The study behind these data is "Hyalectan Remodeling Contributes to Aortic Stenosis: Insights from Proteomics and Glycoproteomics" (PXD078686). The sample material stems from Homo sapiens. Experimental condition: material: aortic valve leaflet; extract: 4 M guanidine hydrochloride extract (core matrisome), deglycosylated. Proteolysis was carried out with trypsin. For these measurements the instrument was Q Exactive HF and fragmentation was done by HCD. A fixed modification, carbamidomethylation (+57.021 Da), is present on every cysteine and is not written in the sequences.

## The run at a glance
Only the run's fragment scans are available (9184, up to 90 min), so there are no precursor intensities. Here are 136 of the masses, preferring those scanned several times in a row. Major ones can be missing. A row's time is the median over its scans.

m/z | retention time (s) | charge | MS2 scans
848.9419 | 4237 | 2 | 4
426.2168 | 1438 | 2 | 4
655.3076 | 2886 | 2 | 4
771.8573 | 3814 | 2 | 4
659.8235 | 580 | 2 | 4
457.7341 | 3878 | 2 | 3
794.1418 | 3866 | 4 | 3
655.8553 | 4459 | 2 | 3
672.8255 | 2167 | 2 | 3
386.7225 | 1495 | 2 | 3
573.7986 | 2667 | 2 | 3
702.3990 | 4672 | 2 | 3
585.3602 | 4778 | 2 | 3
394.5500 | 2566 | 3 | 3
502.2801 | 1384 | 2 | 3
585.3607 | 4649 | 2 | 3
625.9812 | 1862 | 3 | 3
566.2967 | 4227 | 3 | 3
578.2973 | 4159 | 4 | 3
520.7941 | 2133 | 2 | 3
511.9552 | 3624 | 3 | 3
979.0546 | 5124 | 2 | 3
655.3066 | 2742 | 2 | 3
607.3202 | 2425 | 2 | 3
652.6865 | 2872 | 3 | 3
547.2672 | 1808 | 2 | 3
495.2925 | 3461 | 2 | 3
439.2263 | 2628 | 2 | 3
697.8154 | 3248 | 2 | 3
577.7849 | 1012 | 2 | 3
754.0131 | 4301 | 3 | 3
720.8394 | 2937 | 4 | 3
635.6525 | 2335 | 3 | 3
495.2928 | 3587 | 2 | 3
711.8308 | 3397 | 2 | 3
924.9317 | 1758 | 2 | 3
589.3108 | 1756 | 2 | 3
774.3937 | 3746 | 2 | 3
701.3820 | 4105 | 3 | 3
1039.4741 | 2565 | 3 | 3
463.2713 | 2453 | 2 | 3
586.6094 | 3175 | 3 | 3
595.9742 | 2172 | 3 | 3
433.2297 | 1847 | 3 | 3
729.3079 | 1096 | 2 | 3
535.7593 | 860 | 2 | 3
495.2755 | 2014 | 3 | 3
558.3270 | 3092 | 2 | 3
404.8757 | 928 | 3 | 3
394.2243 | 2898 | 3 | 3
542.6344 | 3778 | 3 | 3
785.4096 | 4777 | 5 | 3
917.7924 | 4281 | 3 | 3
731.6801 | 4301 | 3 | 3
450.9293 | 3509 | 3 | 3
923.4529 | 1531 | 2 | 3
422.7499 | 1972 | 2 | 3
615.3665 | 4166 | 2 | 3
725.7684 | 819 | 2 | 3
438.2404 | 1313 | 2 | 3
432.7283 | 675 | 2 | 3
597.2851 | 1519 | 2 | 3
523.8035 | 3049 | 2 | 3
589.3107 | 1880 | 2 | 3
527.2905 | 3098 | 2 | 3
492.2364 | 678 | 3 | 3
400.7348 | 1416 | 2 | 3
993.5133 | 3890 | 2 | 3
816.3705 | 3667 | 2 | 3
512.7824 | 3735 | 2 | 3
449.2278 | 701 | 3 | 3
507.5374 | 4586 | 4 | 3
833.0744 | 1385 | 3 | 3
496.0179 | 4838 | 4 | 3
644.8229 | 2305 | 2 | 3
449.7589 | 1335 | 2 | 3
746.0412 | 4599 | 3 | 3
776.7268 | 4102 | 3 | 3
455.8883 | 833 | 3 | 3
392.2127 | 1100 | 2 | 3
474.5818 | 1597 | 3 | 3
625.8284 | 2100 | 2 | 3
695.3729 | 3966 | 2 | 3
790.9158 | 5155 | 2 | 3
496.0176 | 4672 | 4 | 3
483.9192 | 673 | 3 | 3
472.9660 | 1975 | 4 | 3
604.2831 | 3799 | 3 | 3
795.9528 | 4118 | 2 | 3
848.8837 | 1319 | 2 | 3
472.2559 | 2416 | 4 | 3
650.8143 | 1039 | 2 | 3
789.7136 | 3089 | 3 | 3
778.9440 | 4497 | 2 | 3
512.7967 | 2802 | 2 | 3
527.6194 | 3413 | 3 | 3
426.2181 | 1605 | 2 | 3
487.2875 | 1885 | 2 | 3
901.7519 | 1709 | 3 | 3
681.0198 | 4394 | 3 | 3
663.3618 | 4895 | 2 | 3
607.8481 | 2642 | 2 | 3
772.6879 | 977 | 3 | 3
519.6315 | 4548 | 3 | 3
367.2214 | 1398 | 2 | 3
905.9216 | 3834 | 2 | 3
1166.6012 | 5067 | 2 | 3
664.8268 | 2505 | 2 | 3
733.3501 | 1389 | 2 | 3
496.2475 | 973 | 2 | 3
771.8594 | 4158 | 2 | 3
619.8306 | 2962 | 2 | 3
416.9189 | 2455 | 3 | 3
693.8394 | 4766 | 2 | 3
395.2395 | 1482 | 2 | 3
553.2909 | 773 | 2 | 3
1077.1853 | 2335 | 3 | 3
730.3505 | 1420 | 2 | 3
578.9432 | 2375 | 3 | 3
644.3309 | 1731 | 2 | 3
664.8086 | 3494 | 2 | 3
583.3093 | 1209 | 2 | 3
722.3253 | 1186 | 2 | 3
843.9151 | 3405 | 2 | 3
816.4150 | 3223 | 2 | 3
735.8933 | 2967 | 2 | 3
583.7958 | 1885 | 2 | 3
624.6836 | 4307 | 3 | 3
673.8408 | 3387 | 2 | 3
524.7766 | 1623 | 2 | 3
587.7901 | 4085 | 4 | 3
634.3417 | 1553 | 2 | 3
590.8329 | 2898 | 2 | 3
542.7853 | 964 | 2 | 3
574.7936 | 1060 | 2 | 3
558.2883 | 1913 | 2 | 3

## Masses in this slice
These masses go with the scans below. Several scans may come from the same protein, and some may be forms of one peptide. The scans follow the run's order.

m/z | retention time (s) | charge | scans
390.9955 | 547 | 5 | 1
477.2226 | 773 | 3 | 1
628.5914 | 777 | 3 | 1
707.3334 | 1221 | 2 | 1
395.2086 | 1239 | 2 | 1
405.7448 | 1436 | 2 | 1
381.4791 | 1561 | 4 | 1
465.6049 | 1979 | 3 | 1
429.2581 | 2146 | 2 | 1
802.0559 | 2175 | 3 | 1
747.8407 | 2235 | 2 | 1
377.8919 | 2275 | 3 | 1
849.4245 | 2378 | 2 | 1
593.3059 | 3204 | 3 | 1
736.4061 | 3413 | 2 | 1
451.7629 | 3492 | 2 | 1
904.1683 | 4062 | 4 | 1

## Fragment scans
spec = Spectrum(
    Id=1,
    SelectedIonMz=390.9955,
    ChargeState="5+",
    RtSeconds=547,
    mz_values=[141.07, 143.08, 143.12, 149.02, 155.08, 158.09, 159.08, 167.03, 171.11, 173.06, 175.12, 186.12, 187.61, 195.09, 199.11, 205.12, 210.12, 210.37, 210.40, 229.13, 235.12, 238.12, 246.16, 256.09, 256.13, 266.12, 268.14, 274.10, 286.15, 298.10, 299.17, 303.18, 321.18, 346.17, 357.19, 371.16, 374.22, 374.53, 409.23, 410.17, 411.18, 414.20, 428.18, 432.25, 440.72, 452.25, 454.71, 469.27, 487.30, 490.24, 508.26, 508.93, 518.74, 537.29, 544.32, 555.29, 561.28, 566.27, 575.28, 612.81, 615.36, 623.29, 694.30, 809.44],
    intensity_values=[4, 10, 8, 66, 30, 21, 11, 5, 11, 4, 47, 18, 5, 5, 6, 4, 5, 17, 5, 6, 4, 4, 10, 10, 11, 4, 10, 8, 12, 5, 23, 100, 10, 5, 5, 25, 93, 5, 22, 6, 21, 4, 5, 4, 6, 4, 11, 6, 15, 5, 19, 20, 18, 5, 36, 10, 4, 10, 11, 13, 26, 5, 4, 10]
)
Matches:
- VGSAQPSPPDDLDAGGLAQR | probable, 90%
Fragment assignments:
  158.09 y1-NH3
  175.12 y1
  187.61 y3++
  286.15 y2-NH3
  299.17 int(AGGL)
  303.18 y2
  357.19 y3-NH3
  374.22 y3
  487.30 y4
  508.26 y10++
  544.32 y5

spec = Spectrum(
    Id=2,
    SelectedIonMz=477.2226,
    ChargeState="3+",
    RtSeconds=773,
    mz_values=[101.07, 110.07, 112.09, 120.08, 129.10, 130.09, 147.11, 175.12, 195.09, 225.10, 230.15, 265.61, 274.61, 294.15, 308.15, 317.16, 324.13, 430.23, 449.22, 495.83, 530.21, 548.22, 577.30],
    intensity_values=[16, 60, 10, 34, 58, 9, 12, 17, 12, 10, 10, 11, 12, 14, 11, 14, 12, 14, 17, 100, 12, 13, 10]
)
Matches:
- GHEHSIQFAEM(ox)K | probable, 90%
Fragment assignments:
  101.07 immonium Q
  110.07 immonium H
  120.08 immonium F
  129.10 y1-H2O
  130.09 y1-NH3
  147.11 y1
  195.09 b2
  225.10 int(HS)
  230.15 y2-CH4SO
  265.61 b5-H2O++
  274.61 b5++
  294.15 y2
  324.13 b3
  430.23 y4-CH4SO
  530.21 b5-H2O
  548.22 b5
  577.30 y5-CH4SO

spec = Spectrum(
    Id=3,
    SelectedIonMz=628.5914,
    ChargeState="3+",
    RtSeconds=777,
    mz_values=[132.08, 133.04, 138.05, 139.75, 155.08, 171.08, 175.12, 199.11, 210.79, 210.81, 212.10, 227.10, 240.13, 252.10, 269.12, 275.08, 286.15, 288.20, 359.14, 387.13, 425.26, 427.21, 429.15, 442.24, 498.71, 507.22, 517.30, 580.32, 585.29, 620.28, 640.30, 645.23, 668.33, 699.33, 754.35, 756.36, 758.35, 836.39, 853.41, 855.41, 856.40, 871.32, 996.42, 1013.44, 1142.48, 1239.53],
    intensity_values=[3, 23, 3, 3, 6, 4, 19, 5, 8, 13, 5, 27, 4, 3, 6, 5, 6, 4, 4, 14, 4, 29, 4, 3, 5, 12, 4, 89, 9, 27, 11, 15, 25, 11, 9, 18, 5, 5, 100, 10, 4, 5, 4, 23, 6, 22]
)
Matches:
- GPNCSEPECPGNCHLR | confident, 99%
Fragment assignments:
  133.04 immonium C(cam)
  155.08 b2
  175.12 y1
  199.11 int(EP-CO)
  212.10 int(PN)
  227.10 int(EP)
  252.10 b3-NH3
  269.12 b3
  275.08 int(NC)
  288.20 y2
  387.13 int(PEC)
  425.26 y3
  427.21 y7++
  429.15 b4
  498.71 y8-NH3++
  507.22 y8++
  585.29 y4
  620.28 y10++
  645.23 b6
  699.33 y5
  756.36 y6
  836.39 y7-NH3
  853.41 y7
  871.32 b8
  996.42 y8-NH3
  1013.44 y8
  1142.48 y9
  1239.53 y10

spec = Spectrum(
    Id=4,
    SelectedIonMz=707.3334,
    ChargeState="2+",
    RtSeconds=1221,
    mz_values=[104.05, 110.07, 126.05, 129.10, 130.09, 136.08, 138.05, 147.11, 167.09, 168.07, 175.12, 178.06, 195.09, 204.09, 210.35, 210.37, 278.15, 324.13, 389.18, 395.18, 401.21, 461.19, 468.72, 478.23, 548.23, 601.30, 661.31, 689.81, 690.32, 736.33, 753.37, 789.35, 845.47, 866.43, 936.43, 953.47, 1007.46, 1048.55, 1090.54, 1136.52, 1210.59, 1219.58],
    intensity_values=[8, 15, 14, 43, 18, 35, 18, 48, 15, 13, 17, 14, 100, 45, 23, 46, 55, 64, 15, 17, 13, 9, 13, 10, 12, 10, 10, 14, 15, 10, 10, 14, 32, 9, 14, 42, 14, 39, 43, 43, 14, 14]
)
Compared with scan 2, the neutral mass is about 15.99 Da lighter. Shared peaks include scan 2's b2, b3, b5 and y1. Moved by the same mass: that scan's y2 to 278.15.
Matches:
- GHEHSIQFAEMK | confident, 99%
Fragment assignments:
  104.05 immonium M
  110.07 immonium H
  129.10 y1-H2O
  130.09 y1-NH3
  147.11 y1
  167.09 a2
  195.09 b2
  278.15 y2
  324.13 b3
  389.18 y3-H2O
  395.18 b7++
  461.19 b4
  468.72 b8++
  478.23 y4
  548.23 b5
  601.30 y10-H2O++
  661.31 b6
  736.33 y6-NH3
  753.37 y6
  789.35 b7
  866.43 y7
  936.43 b8
  953.47 y8
  1007.46 b9
  1090.54 y9
  1136.52 b10
  1219.58 y10

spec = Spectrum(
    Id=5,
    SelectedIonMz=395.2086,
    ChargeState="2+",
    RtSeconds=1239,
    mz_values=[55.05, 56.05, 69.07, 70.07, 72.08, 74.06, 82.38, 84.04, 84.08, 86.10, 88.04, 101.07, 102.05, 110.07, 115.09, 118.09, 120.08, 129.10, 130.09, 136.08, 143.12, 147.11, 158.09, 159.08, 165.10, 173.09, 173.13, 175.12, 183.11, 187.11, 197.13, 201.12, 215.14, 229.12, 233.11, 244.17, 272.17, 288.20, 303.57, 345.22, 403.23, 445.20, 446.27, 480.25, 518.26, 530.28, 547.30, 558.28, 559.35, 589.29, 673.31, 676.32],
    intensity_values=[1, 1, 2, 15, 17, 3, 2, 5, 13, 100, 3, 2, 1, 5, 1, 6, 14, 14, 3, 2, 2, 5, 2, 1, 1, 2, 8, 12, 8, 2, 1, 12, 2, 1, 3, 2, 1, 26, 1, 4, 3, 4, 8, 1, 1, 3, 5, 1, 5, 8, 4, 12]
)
Matches:
- LSADDIR | likely, 70%
- LSADDLR | unlikely, 30%
Fragment assignments for the leading candidate:
  86.10 immonium L/I
  88.04 immonium D
  158.09 y1-NH3
  159.08 int(SA)
  173.13 a2
  175.12 y1
  183.11 b2-H2O
  201.12 b2
  229.12 int(DI)
  244.17 a3
  288.20 y2
  403.23 y3
  518.26 y4
  589.29 y5
  676.32 y6

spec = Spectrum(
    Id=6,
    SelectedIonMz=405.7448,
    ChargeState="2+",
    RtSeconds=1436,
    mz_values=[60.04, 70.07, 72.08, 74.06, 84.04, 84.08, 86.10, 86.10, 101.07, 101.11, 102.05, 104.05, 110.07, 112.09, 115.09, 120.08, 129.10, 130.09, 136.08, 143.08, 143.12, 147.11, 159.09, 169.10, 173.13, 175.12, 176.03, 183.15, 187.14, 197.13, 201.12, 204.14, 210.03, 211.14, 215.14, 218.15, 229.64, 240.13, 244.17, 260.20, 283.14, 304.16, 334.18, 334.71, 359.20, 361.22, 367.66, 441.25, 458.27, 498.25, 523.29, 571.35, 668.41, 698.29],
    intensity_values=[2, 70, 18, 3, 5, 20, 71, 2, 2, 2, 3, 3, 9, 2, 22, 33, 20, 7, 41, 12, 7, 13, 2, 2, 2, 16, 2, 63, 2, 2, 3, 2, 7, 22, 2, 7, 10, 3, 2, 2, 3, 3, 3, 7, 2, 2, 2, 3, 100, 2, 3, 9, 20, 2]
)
Matches:
- AAPLPSVR | confident, 99%
Fragment assignments:
  60.04 immonium S
  70.07 immonium P
  72.08 immonium V
  86.10 immonium L/I
  112.09 immonium R-NH3
  115.09 a2
  143.08 b2
  169.10 int(AP)
  175.12 y1
  183.15 int(PL-CO)
  211.14 int(PL)
  229.64 y4++
  240.13 b3
  334.71 y6++
  361.22 y3
  441.25 y4-NH3
  458.27 y4
  571.35 y5
  668.41 y6

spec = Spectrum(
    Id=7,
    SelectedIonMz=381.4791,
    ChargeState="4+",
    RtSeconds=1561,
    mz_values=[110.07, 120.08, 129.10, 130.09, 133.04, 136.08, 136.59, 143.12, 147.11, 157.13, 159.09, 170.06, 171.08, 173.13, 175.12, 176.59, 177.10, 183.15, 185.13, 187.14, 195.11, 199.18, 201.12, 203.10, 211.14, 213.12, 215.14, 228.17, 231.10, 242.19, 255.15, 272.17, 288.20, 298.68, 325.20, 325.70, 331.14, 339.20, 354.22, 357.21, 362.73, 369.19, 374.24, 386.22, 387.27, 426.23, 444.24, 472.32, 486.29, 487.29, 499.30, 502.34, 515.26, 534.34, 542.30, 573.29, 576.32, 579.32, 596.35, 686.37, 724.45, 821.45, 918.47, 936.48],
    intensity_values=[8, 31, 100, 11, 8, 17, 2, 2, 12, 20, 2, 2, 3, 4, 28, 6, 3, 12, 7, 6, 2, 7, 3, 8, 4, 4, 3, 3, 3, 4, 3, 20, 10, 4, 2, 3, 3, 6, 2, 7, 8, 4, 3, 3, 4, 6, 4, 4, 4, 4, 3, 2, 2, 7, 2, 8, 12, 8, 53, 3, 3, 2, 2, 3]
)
Matches:
- KVESELIKPINPR | confident, 99%
Fragment assignments:
  136.59 y2++
  175.12 y1
  211.14 b2-NH3
  228.17 b2
  255.15 y2-NH3
  272.17 y2
  298.68 y5++
  339.20 b3-H2O
  354.22 y6-NH3++
  357.21 b3
  362.73 y6++
  369.19 y3-NH3
  386.22 y3
  426.23 b4-H2O
  444.24 b4
  499.30 y4
  573.29 b5
  579.32 y5-NH3
  596.35 y5
  686.37 b6
  724.45 y6

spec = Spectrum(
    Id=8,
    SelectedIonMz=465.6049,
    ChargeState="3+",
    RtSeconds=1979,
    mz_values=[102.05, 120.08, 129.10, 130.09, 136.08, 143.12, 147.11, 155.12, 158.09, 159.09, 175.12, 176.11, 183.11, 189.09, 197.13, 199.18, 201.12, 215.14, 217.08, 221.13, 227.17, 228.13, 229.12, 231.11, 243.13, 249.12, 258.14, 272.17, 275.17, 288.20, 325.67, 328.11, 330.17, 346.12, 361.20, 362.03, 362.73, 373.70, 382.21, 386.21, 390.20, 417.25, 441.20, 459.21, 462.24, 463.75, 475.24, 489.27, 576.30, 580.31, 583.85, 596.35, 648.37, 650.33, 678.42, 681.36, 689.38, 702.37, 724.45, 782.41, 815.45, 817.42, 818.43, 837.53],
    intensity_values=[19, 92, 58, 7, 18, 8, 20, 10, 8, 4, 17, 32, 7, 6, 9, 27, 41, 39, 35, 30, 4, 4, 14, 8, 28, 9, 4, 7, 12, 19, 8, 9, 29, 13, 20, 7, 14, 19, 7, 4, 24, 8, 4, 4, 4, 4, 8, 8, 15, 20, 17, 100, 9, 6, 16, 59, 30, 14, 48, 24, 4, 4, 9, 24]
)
Relative to scan 7, this peptide measures about 128.09 Da lighter. The peaks in common include scan 7's y1, y2, y3, y5, y6 and y6++. Shifted by that mass: that scan's b3 to 229.12 (b2 here).
Matches:
- VESELIKPINPR | confident, 99%
Fragment assignments:
  102.05 immonium E
  158.09 y1-NH3
  175.12 y1
  201.12 a2
  229.12 b2
  272.17 y2
  328.11 int(ESE-H2O)
  330.17 int(SEL)
  346.12 int(ESE)
  362.73 y6++
  386.21 y3
  459.21 int(ESEL)
  583.85 y10++
  596.35 y5
  648.37 y11++
  724.45 y6
  837.53 y7
Further peaks fit a co-eluting peptide: LELSVDGAK (2+, m/z 466.26): y1 147.11, b2 243.13, y3 275.17, y4 390.20, y5 489.27, y6 576.30, y7 689.38, y8 818.43

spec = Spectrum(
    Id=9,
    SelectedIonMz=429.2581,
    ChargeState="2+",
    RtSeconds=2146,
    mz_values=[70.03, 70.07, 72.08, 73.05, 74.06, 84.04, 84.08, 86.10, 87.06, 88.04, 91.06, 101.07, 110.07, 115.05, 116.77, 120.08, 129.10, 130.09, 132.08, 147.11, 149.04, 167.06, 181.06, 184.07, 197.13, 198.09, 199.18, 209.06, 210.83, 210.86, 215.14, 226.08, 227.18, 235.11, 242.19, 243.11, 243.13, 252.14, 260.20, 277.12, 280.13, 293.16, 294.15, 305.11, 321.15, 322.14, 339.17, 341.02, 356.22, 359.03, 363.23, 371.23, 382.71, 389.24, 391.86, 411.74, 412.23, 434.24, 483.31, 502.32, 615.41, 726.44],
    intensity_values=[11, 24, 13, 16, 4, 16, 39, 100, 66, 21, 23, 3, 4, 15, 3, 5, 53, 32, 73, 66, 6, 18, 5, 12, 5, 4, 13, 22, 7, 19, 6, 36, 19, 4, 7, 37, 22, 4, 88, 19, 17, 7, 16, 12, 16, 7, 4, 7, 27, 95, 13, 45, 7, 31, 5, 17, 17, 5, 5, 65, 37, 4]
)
Matches:
- NQLIELK | confident, 99%
Fragment assignments:
  84.04 immonium E-H2O
  84.08 immonium K-NH3
  86.10 immonium L/I
  87.06 a1
  101.07 immonium Q
  129.10 y1-H2O
  130.09 y1-NH3
  147.11 y1
  199.18 int(LI-CO)
  215.14 int(IE-CO)
  226.08 b2-NH3
  227.18 int(LI)
  242.19 y2-H2O
  243.11 b2
  243.13 int(IE)
  260.20 y2
  339.17 b3-NH3
  363.23 y6-H2O++
  371.23 y3-H2O
  389.24 y3
  502.32 y4
  615.41 y5
  726.44 y6-NH3

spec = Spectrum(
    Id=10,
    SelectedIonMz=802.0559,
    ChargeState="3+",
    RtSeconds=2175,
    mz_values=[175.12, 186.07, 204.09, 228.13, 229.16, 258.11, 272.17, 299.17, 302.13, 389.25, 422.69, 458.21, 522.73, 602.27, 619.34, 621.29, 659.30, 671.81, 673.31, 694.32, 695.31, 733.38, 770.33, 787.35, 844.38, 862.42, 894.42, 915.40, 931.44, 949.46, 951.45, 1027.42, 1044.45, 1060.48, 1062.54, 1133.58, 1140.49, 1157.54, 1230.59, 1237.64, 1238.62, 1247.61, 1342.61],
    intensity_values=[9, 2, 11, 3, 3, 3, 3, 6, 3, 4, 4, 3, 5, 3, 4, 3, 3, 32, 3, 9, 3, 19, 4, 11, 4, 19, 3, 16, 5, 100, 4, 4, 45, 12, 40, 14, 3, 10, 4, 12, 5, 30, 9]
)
Matches:
- KGCQQGQGAEINAISENTETLR | confident, 99%
Fragment assignments:
  175.12 y1
  228.13 int(IN)
  258.11 int(GAE)
  299.17 int(INA)
  389.25 y3
  422.69 b8++
  458.21 b9++
  522.73 b10++
  602.27 b5
  619.34 y5
  659.30 b6
  671.81 b13++
  733.38 y6
  770.33 b7-NH3
  787.35 b7
  844.38 b8
  862.42 y7
  915.40 b9
  931.44 y8-H2O
  949.46 y8
  1027.42 b10-NH3
  1044.45 b10
  1062.54 y9
  1133.58 y10
  1140.49 b11-NH3
  1157.54 b11
  1230.59 y11-NH3
  1247.61 y11
  1342.61 b13

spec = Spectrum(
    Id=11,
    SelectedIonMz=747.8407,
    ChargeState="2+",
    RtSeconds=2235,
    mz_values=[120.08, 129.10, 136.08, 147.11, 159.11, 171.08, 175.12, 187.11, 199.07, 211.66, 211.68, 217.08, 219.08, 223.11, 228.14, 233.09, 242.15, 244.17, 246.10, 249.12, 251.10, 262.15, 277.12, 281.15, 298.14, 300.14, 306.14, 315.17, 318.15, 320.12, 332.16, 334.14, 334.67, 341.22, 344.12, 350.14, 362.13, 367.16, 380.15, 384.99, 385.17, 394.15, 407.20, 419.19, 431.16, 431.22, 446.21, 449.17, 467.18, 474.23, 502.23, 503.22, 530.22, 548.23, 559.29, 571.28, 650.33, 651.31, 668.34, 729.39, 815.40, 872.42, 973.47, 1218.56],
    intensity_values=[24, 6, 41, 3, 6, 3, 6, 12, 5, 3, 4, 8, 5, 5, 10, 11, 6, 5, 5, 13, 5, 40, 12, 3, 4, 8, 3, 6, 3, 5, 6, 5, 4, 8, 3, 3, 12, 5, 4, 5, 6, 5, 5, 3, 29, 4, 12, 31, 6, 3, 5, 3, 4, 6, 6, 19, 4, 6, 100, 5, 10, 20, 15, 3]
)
Matches:
- TSERSHRSSCER at M+3 | unlikely, 35%
Fragment assignments:
  171.08 b2-H2O
  175.12 y1
  419.19 b7-NH3++
  474.23 b4

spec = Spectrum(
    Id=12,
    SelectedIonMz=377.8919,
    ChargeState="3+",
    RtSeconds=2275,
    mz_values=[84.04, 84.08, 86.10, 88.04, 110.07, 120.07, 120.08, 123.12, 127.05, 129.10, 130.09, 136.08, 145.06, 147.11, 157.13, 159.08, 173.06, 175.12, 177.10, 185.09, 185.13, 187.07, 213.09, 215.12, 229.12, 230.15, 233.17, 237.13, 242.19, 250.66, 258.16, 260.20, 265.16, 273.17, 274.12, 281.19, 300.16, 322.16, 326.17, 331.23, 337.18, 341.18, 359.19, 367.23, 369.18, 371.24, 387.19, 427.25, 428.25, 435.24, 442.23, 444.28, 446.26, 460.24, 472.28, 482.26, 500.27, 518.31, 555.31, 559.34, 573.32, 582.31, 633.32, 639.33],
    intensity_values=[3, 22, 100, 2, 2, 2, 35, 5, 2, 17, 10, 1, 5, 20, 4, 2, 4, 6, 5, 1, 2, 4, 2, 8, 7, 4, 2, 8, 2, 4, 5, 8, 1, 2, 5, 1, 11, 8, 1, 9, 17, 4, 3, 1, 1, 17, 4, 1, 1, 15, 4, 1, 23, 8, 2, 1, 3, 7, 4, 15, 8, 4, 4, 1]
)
Matches:
- TKETLLDAIK | confident, 99%
Fragment assignments:
  84.04 immonium E-H2O
  84.08 immonium K-NH3
  86.10 immonium L/I
  88.04 immonium D
  129.10 y1-H2O
  130.09 y1-NH3
  147.11 y1
  157.13 int(AI-CO)
  159.08 int(DA-CO)
  185.13 int(AI)
  187.07 int(DA)
  229.12 int(LD)
  230.15 b2
  242.19 y2-H2O
  260.20 y2
  300.16 int(LDA)
  331.23 y3
  341.18 b3-H2O
  359.19 b3
  428.25 y4-H2O
  442.23 b4-H2O
  446.26 y4
  460.24 b4
  472.28 int(KETL)
  555.31 b5-H2O
  559.34 y5
  573.32 b5

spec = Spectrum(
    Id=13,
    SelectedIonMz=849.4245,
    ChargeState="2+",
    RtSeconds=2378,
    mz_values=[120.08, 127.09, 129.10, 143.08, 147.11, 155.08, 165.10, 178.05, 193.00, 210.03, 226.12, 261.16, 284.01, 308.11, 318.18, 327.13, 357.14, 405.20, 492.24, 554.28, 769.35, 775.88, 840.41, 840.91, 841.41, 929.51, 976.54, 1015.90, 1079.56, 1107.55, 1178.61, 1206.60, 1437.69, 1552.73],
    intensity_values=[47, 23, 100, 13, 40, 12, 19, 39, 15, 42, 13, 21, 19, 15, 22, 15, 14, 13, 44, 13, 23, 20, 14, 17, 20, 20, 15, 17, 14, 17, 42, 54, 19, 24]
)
Matches:
- FCGTFRPGALVSSGNK | confident, 99%
Fragment assignments:
  120.08 immonium F
  127.09 int(PG-CO)
  129.10 y1-H2O
  147.11 y1
  155.08 int(PG)
  226.12 int(PGA)
  261.16 y2
  308.11 b2
  318.18 y3
  405.20 y4
  492.24 y5
  554.28 b10++
  769.35 b6
  775.88 y15++
  840.41 precursor-H2O++
  840.91 precursor-NH3++
  841.41 precursor-NH3++ iso1
  929.51 y10
  1107.55 b10
  1178.61 a11
  1206.60 b11
  1437.69 b14

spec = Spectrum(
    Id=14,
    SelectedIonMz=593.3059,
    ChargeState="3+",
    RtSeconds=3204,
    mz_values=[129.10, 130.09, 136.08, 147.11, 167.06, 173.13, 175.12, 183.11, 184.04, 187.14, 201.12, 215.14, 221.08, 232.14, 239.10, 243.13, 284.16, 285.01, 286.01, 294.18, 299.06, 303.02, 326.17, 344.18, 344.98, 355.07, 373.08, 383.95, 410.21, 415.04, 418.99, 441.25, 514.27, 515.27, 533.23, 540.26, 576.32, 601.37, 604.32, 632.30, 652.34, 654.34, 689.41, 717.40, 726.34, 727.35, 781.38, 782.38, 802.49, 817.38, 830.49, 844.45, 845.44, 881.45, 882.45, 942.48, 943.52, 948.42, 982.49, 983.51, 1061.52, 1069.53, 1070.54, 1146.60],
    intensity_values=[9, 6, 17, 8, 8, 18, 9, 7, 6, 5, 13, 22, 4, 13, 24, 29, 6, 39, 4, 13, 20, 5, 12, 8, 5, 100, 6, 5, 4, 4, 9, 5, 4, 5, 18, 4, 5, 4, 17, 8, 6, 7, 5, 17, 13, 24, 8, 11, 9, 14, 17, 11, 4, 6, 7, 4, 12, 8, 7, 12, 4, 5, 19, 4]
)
Matches:
- RGLNYIIMGQVGEDGR | confident, 99%
Fragment assignments:
  136.08 immonium Y
  175.12 y1
  232.14 y2
  441.25 b4
  533.23 y5
  576.32 a5
  604.32 b5
  632.30 y6
  689.41 a6
  717.40 b6
  726.34 y13++
  802.49 a7
  817.38 y8
  830.49 b7
  943.52 b8-H2O
  948.42 y9
  1061.52 y10
  1146.60 b10

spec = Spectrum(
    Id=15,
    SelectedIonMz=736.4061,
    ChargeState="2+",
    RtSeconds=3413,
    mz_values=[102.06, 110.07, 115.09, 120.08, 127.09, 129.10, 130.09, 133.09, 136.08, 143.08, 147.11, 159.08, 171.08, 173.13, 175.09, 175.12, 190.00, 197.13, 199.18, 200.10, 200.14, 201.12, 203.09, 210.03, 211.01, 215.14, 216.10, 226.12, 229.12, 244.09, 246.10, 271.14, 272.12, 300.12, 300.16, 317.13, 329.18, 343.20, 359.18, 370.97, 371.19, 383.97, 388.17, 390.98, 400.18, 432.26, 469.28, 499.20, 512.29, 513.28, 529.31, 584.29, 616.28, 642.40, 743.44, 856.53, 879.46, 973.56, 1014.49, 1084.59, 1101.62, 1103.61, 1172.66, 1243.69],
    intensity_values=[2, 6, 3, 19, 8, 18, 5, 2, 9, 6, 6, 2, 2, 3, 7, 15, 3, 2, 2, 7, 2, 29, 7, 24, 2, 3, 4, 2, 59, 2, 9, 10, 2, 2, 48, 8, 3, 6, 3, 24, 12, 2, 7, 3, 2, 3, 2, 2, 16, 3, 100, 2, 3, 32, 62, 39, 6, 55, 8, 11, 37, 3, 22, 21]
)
Matches:
- VEAAQN(deam)LTLPGSLR at M+2 | likely, 80%
- VEAAQ(deam)NLTLPGSLR at M+2 | unlikely, 10%
Fragment assignments for the leading candidate:
  102.06 immonium E
  115.09 int(AA-CO)
  143.08 int(AA)
  175.12 y1
  197.13 int(LT-H2O)
  200.10 int(AQ)
  201.12 a2
  215.14 int(LT)
  216.10 int(QN(deam)-CO)
  229.12 b2
  244.09 int(QN(deam))
  271.14 int(AAQ)
  272.12 int(EAA)
  300.16 b3
  343.20 a4
  371.19 b4
  432.26 y4
  512.29 y5-NH3
  529.31 y5
  642.40 y6
  743.44 y7
  856.53 y8

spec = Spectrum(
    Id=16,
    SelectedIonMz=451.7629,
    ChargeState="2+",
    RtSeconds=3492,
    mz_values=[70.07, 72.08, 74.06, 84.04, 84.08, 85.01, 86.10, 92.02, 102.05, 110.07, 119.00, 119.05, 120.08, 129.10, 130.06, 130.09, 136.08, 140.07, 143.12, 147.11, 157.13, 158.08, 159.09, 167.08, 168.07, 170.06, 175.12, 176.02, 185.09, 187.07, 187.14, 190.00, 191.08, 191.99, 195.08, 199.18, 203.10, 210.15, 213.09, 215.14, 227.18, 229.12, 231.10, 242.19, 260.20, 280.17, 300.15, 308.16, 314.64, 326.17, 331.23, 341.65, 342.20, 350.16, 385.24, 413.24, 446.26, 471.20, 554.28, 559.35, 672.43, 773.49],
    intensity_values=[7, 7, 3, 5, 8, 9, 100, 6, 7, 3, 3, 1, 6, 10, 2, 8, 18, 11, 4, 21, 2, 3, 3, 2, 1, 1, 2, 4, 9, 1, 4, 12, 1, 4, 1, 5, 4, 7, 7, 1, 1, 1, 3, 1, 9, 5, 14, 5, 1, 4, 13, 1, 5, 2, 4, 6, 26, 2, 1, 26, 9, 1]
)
Relative to scan 12, this peptide measures about 229.14 Da lighter. Recurring here: scan 12's y1, y2, y3, y4 and y5. Moved by the same mass: scan 12's b4 to 231.10 (b2 here).
Matches:
- ETLLDAIK | confident, 99%
Fragment assignments:
  74.06 immonium T
  84.04 immonium E-H2O
  84.08 immonium K-NH3
  86.10 immonium L/I
  102.05 a1
  129.10 y1-H2O
  130.09 y1-NH3
  147.11 y1
  187.07 int(DA)
  187.14 int(TL-CO)
  199.18 int(LL-CO)
  203.10 a2
  213.09 b2-H2O
  215.14 int(TL)
  227.18 int(LL)
  229.12 int(LD)
  231.10 b2
  242.19 y2-H2O
  260.20 y2
  300.15 int(LDA)
  326.17 b3-H2O
  331.23 y3
  342.20 int(LLD)
  413.24 int(LLDA)
  446.26 y4
  554.28 b5-H2O
  559.35 y5
  672.43 y6

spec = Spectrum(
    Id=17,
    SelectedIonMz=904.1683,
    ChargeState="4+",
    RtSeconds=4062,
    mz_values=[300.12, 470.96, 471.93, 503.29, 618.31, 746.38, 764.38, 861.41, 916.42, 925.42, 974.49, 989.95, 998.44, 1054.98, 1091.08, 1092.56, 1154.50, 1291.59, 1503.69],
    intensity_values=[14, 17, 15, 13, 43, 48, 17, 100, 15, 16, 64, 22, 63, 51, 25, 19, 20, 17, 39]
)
Matches: not identified

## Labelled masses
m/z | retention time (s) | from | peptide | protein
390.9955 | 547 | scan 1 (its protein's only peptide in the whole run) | VGSAQPSPPDDLDAGGLAQR | EHBP1L1 (rests on one peptide)
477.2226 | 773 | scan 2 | GHEHSIQFAEM(ox)K | TNC
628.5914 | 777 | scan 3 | GPNCSEPECPGNCHLR | TNC
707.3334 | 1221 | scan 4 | GHEHSIQFAEMK | TNC
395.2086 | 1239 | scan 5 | LSADDIR (I or L uncertain) | MMP12 (or a close relative)
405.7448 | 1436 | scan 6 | AAPLPSVR | MXRA5
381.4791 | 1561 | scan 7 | KVESELIKPINPR | PROS1
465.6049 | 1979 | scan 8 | VESELIKPINPR | PROS1
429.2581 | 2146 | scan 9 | NQLIELK | PCOLCE2
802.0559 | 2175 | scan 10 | KGCQQGQGAEINAISENTETLR | THBS2
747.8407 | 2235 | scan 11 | TSERSHRSSCER at M+3 (only a guess) | -
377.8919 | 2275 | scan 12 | TKETLLDAIK | COL14A1
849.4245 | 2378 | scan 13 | FCGTFRPGALVSSGNK | PCOLCE2
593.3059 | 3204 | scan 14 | RGLNYIIMGQVGEDGR | PCOLCE2
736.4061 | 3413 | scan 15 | VEAAQN(deam)LTLPGSLR at M+2 (uncertain) | TNC
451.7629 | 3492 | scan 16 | ETLLDAIK | COL14A1
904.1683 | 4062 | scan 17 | unknown | -

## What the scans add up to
- Scans 2, 3, 4 and 15: 3 peptides of Tenascin (TNC, P24821). These scans cover residues 182-197, 1387-1400 and 2174-2185 of its 2201 residues.
- Scans 7 and 8: 2 peptides of Vitamin K-dependent protein S (PROS1, P07225). These scans cover residues 433-445 of its 676 residues.
- Scans 9, 13 and 14: 3 peptides of Procollagen C-endopeptidase enhancer 2 (PCOLCE2, Q9UKZ9). These scans cover residues 106-121, 190-196 and 372-387 of its 415 residues.
- Scans 12 and 16: 2 peptides of Collagen alpha-1(XIV) chain (COL14A1, Q05707). These scans cover residues 1092-1101 of its 1796 residues.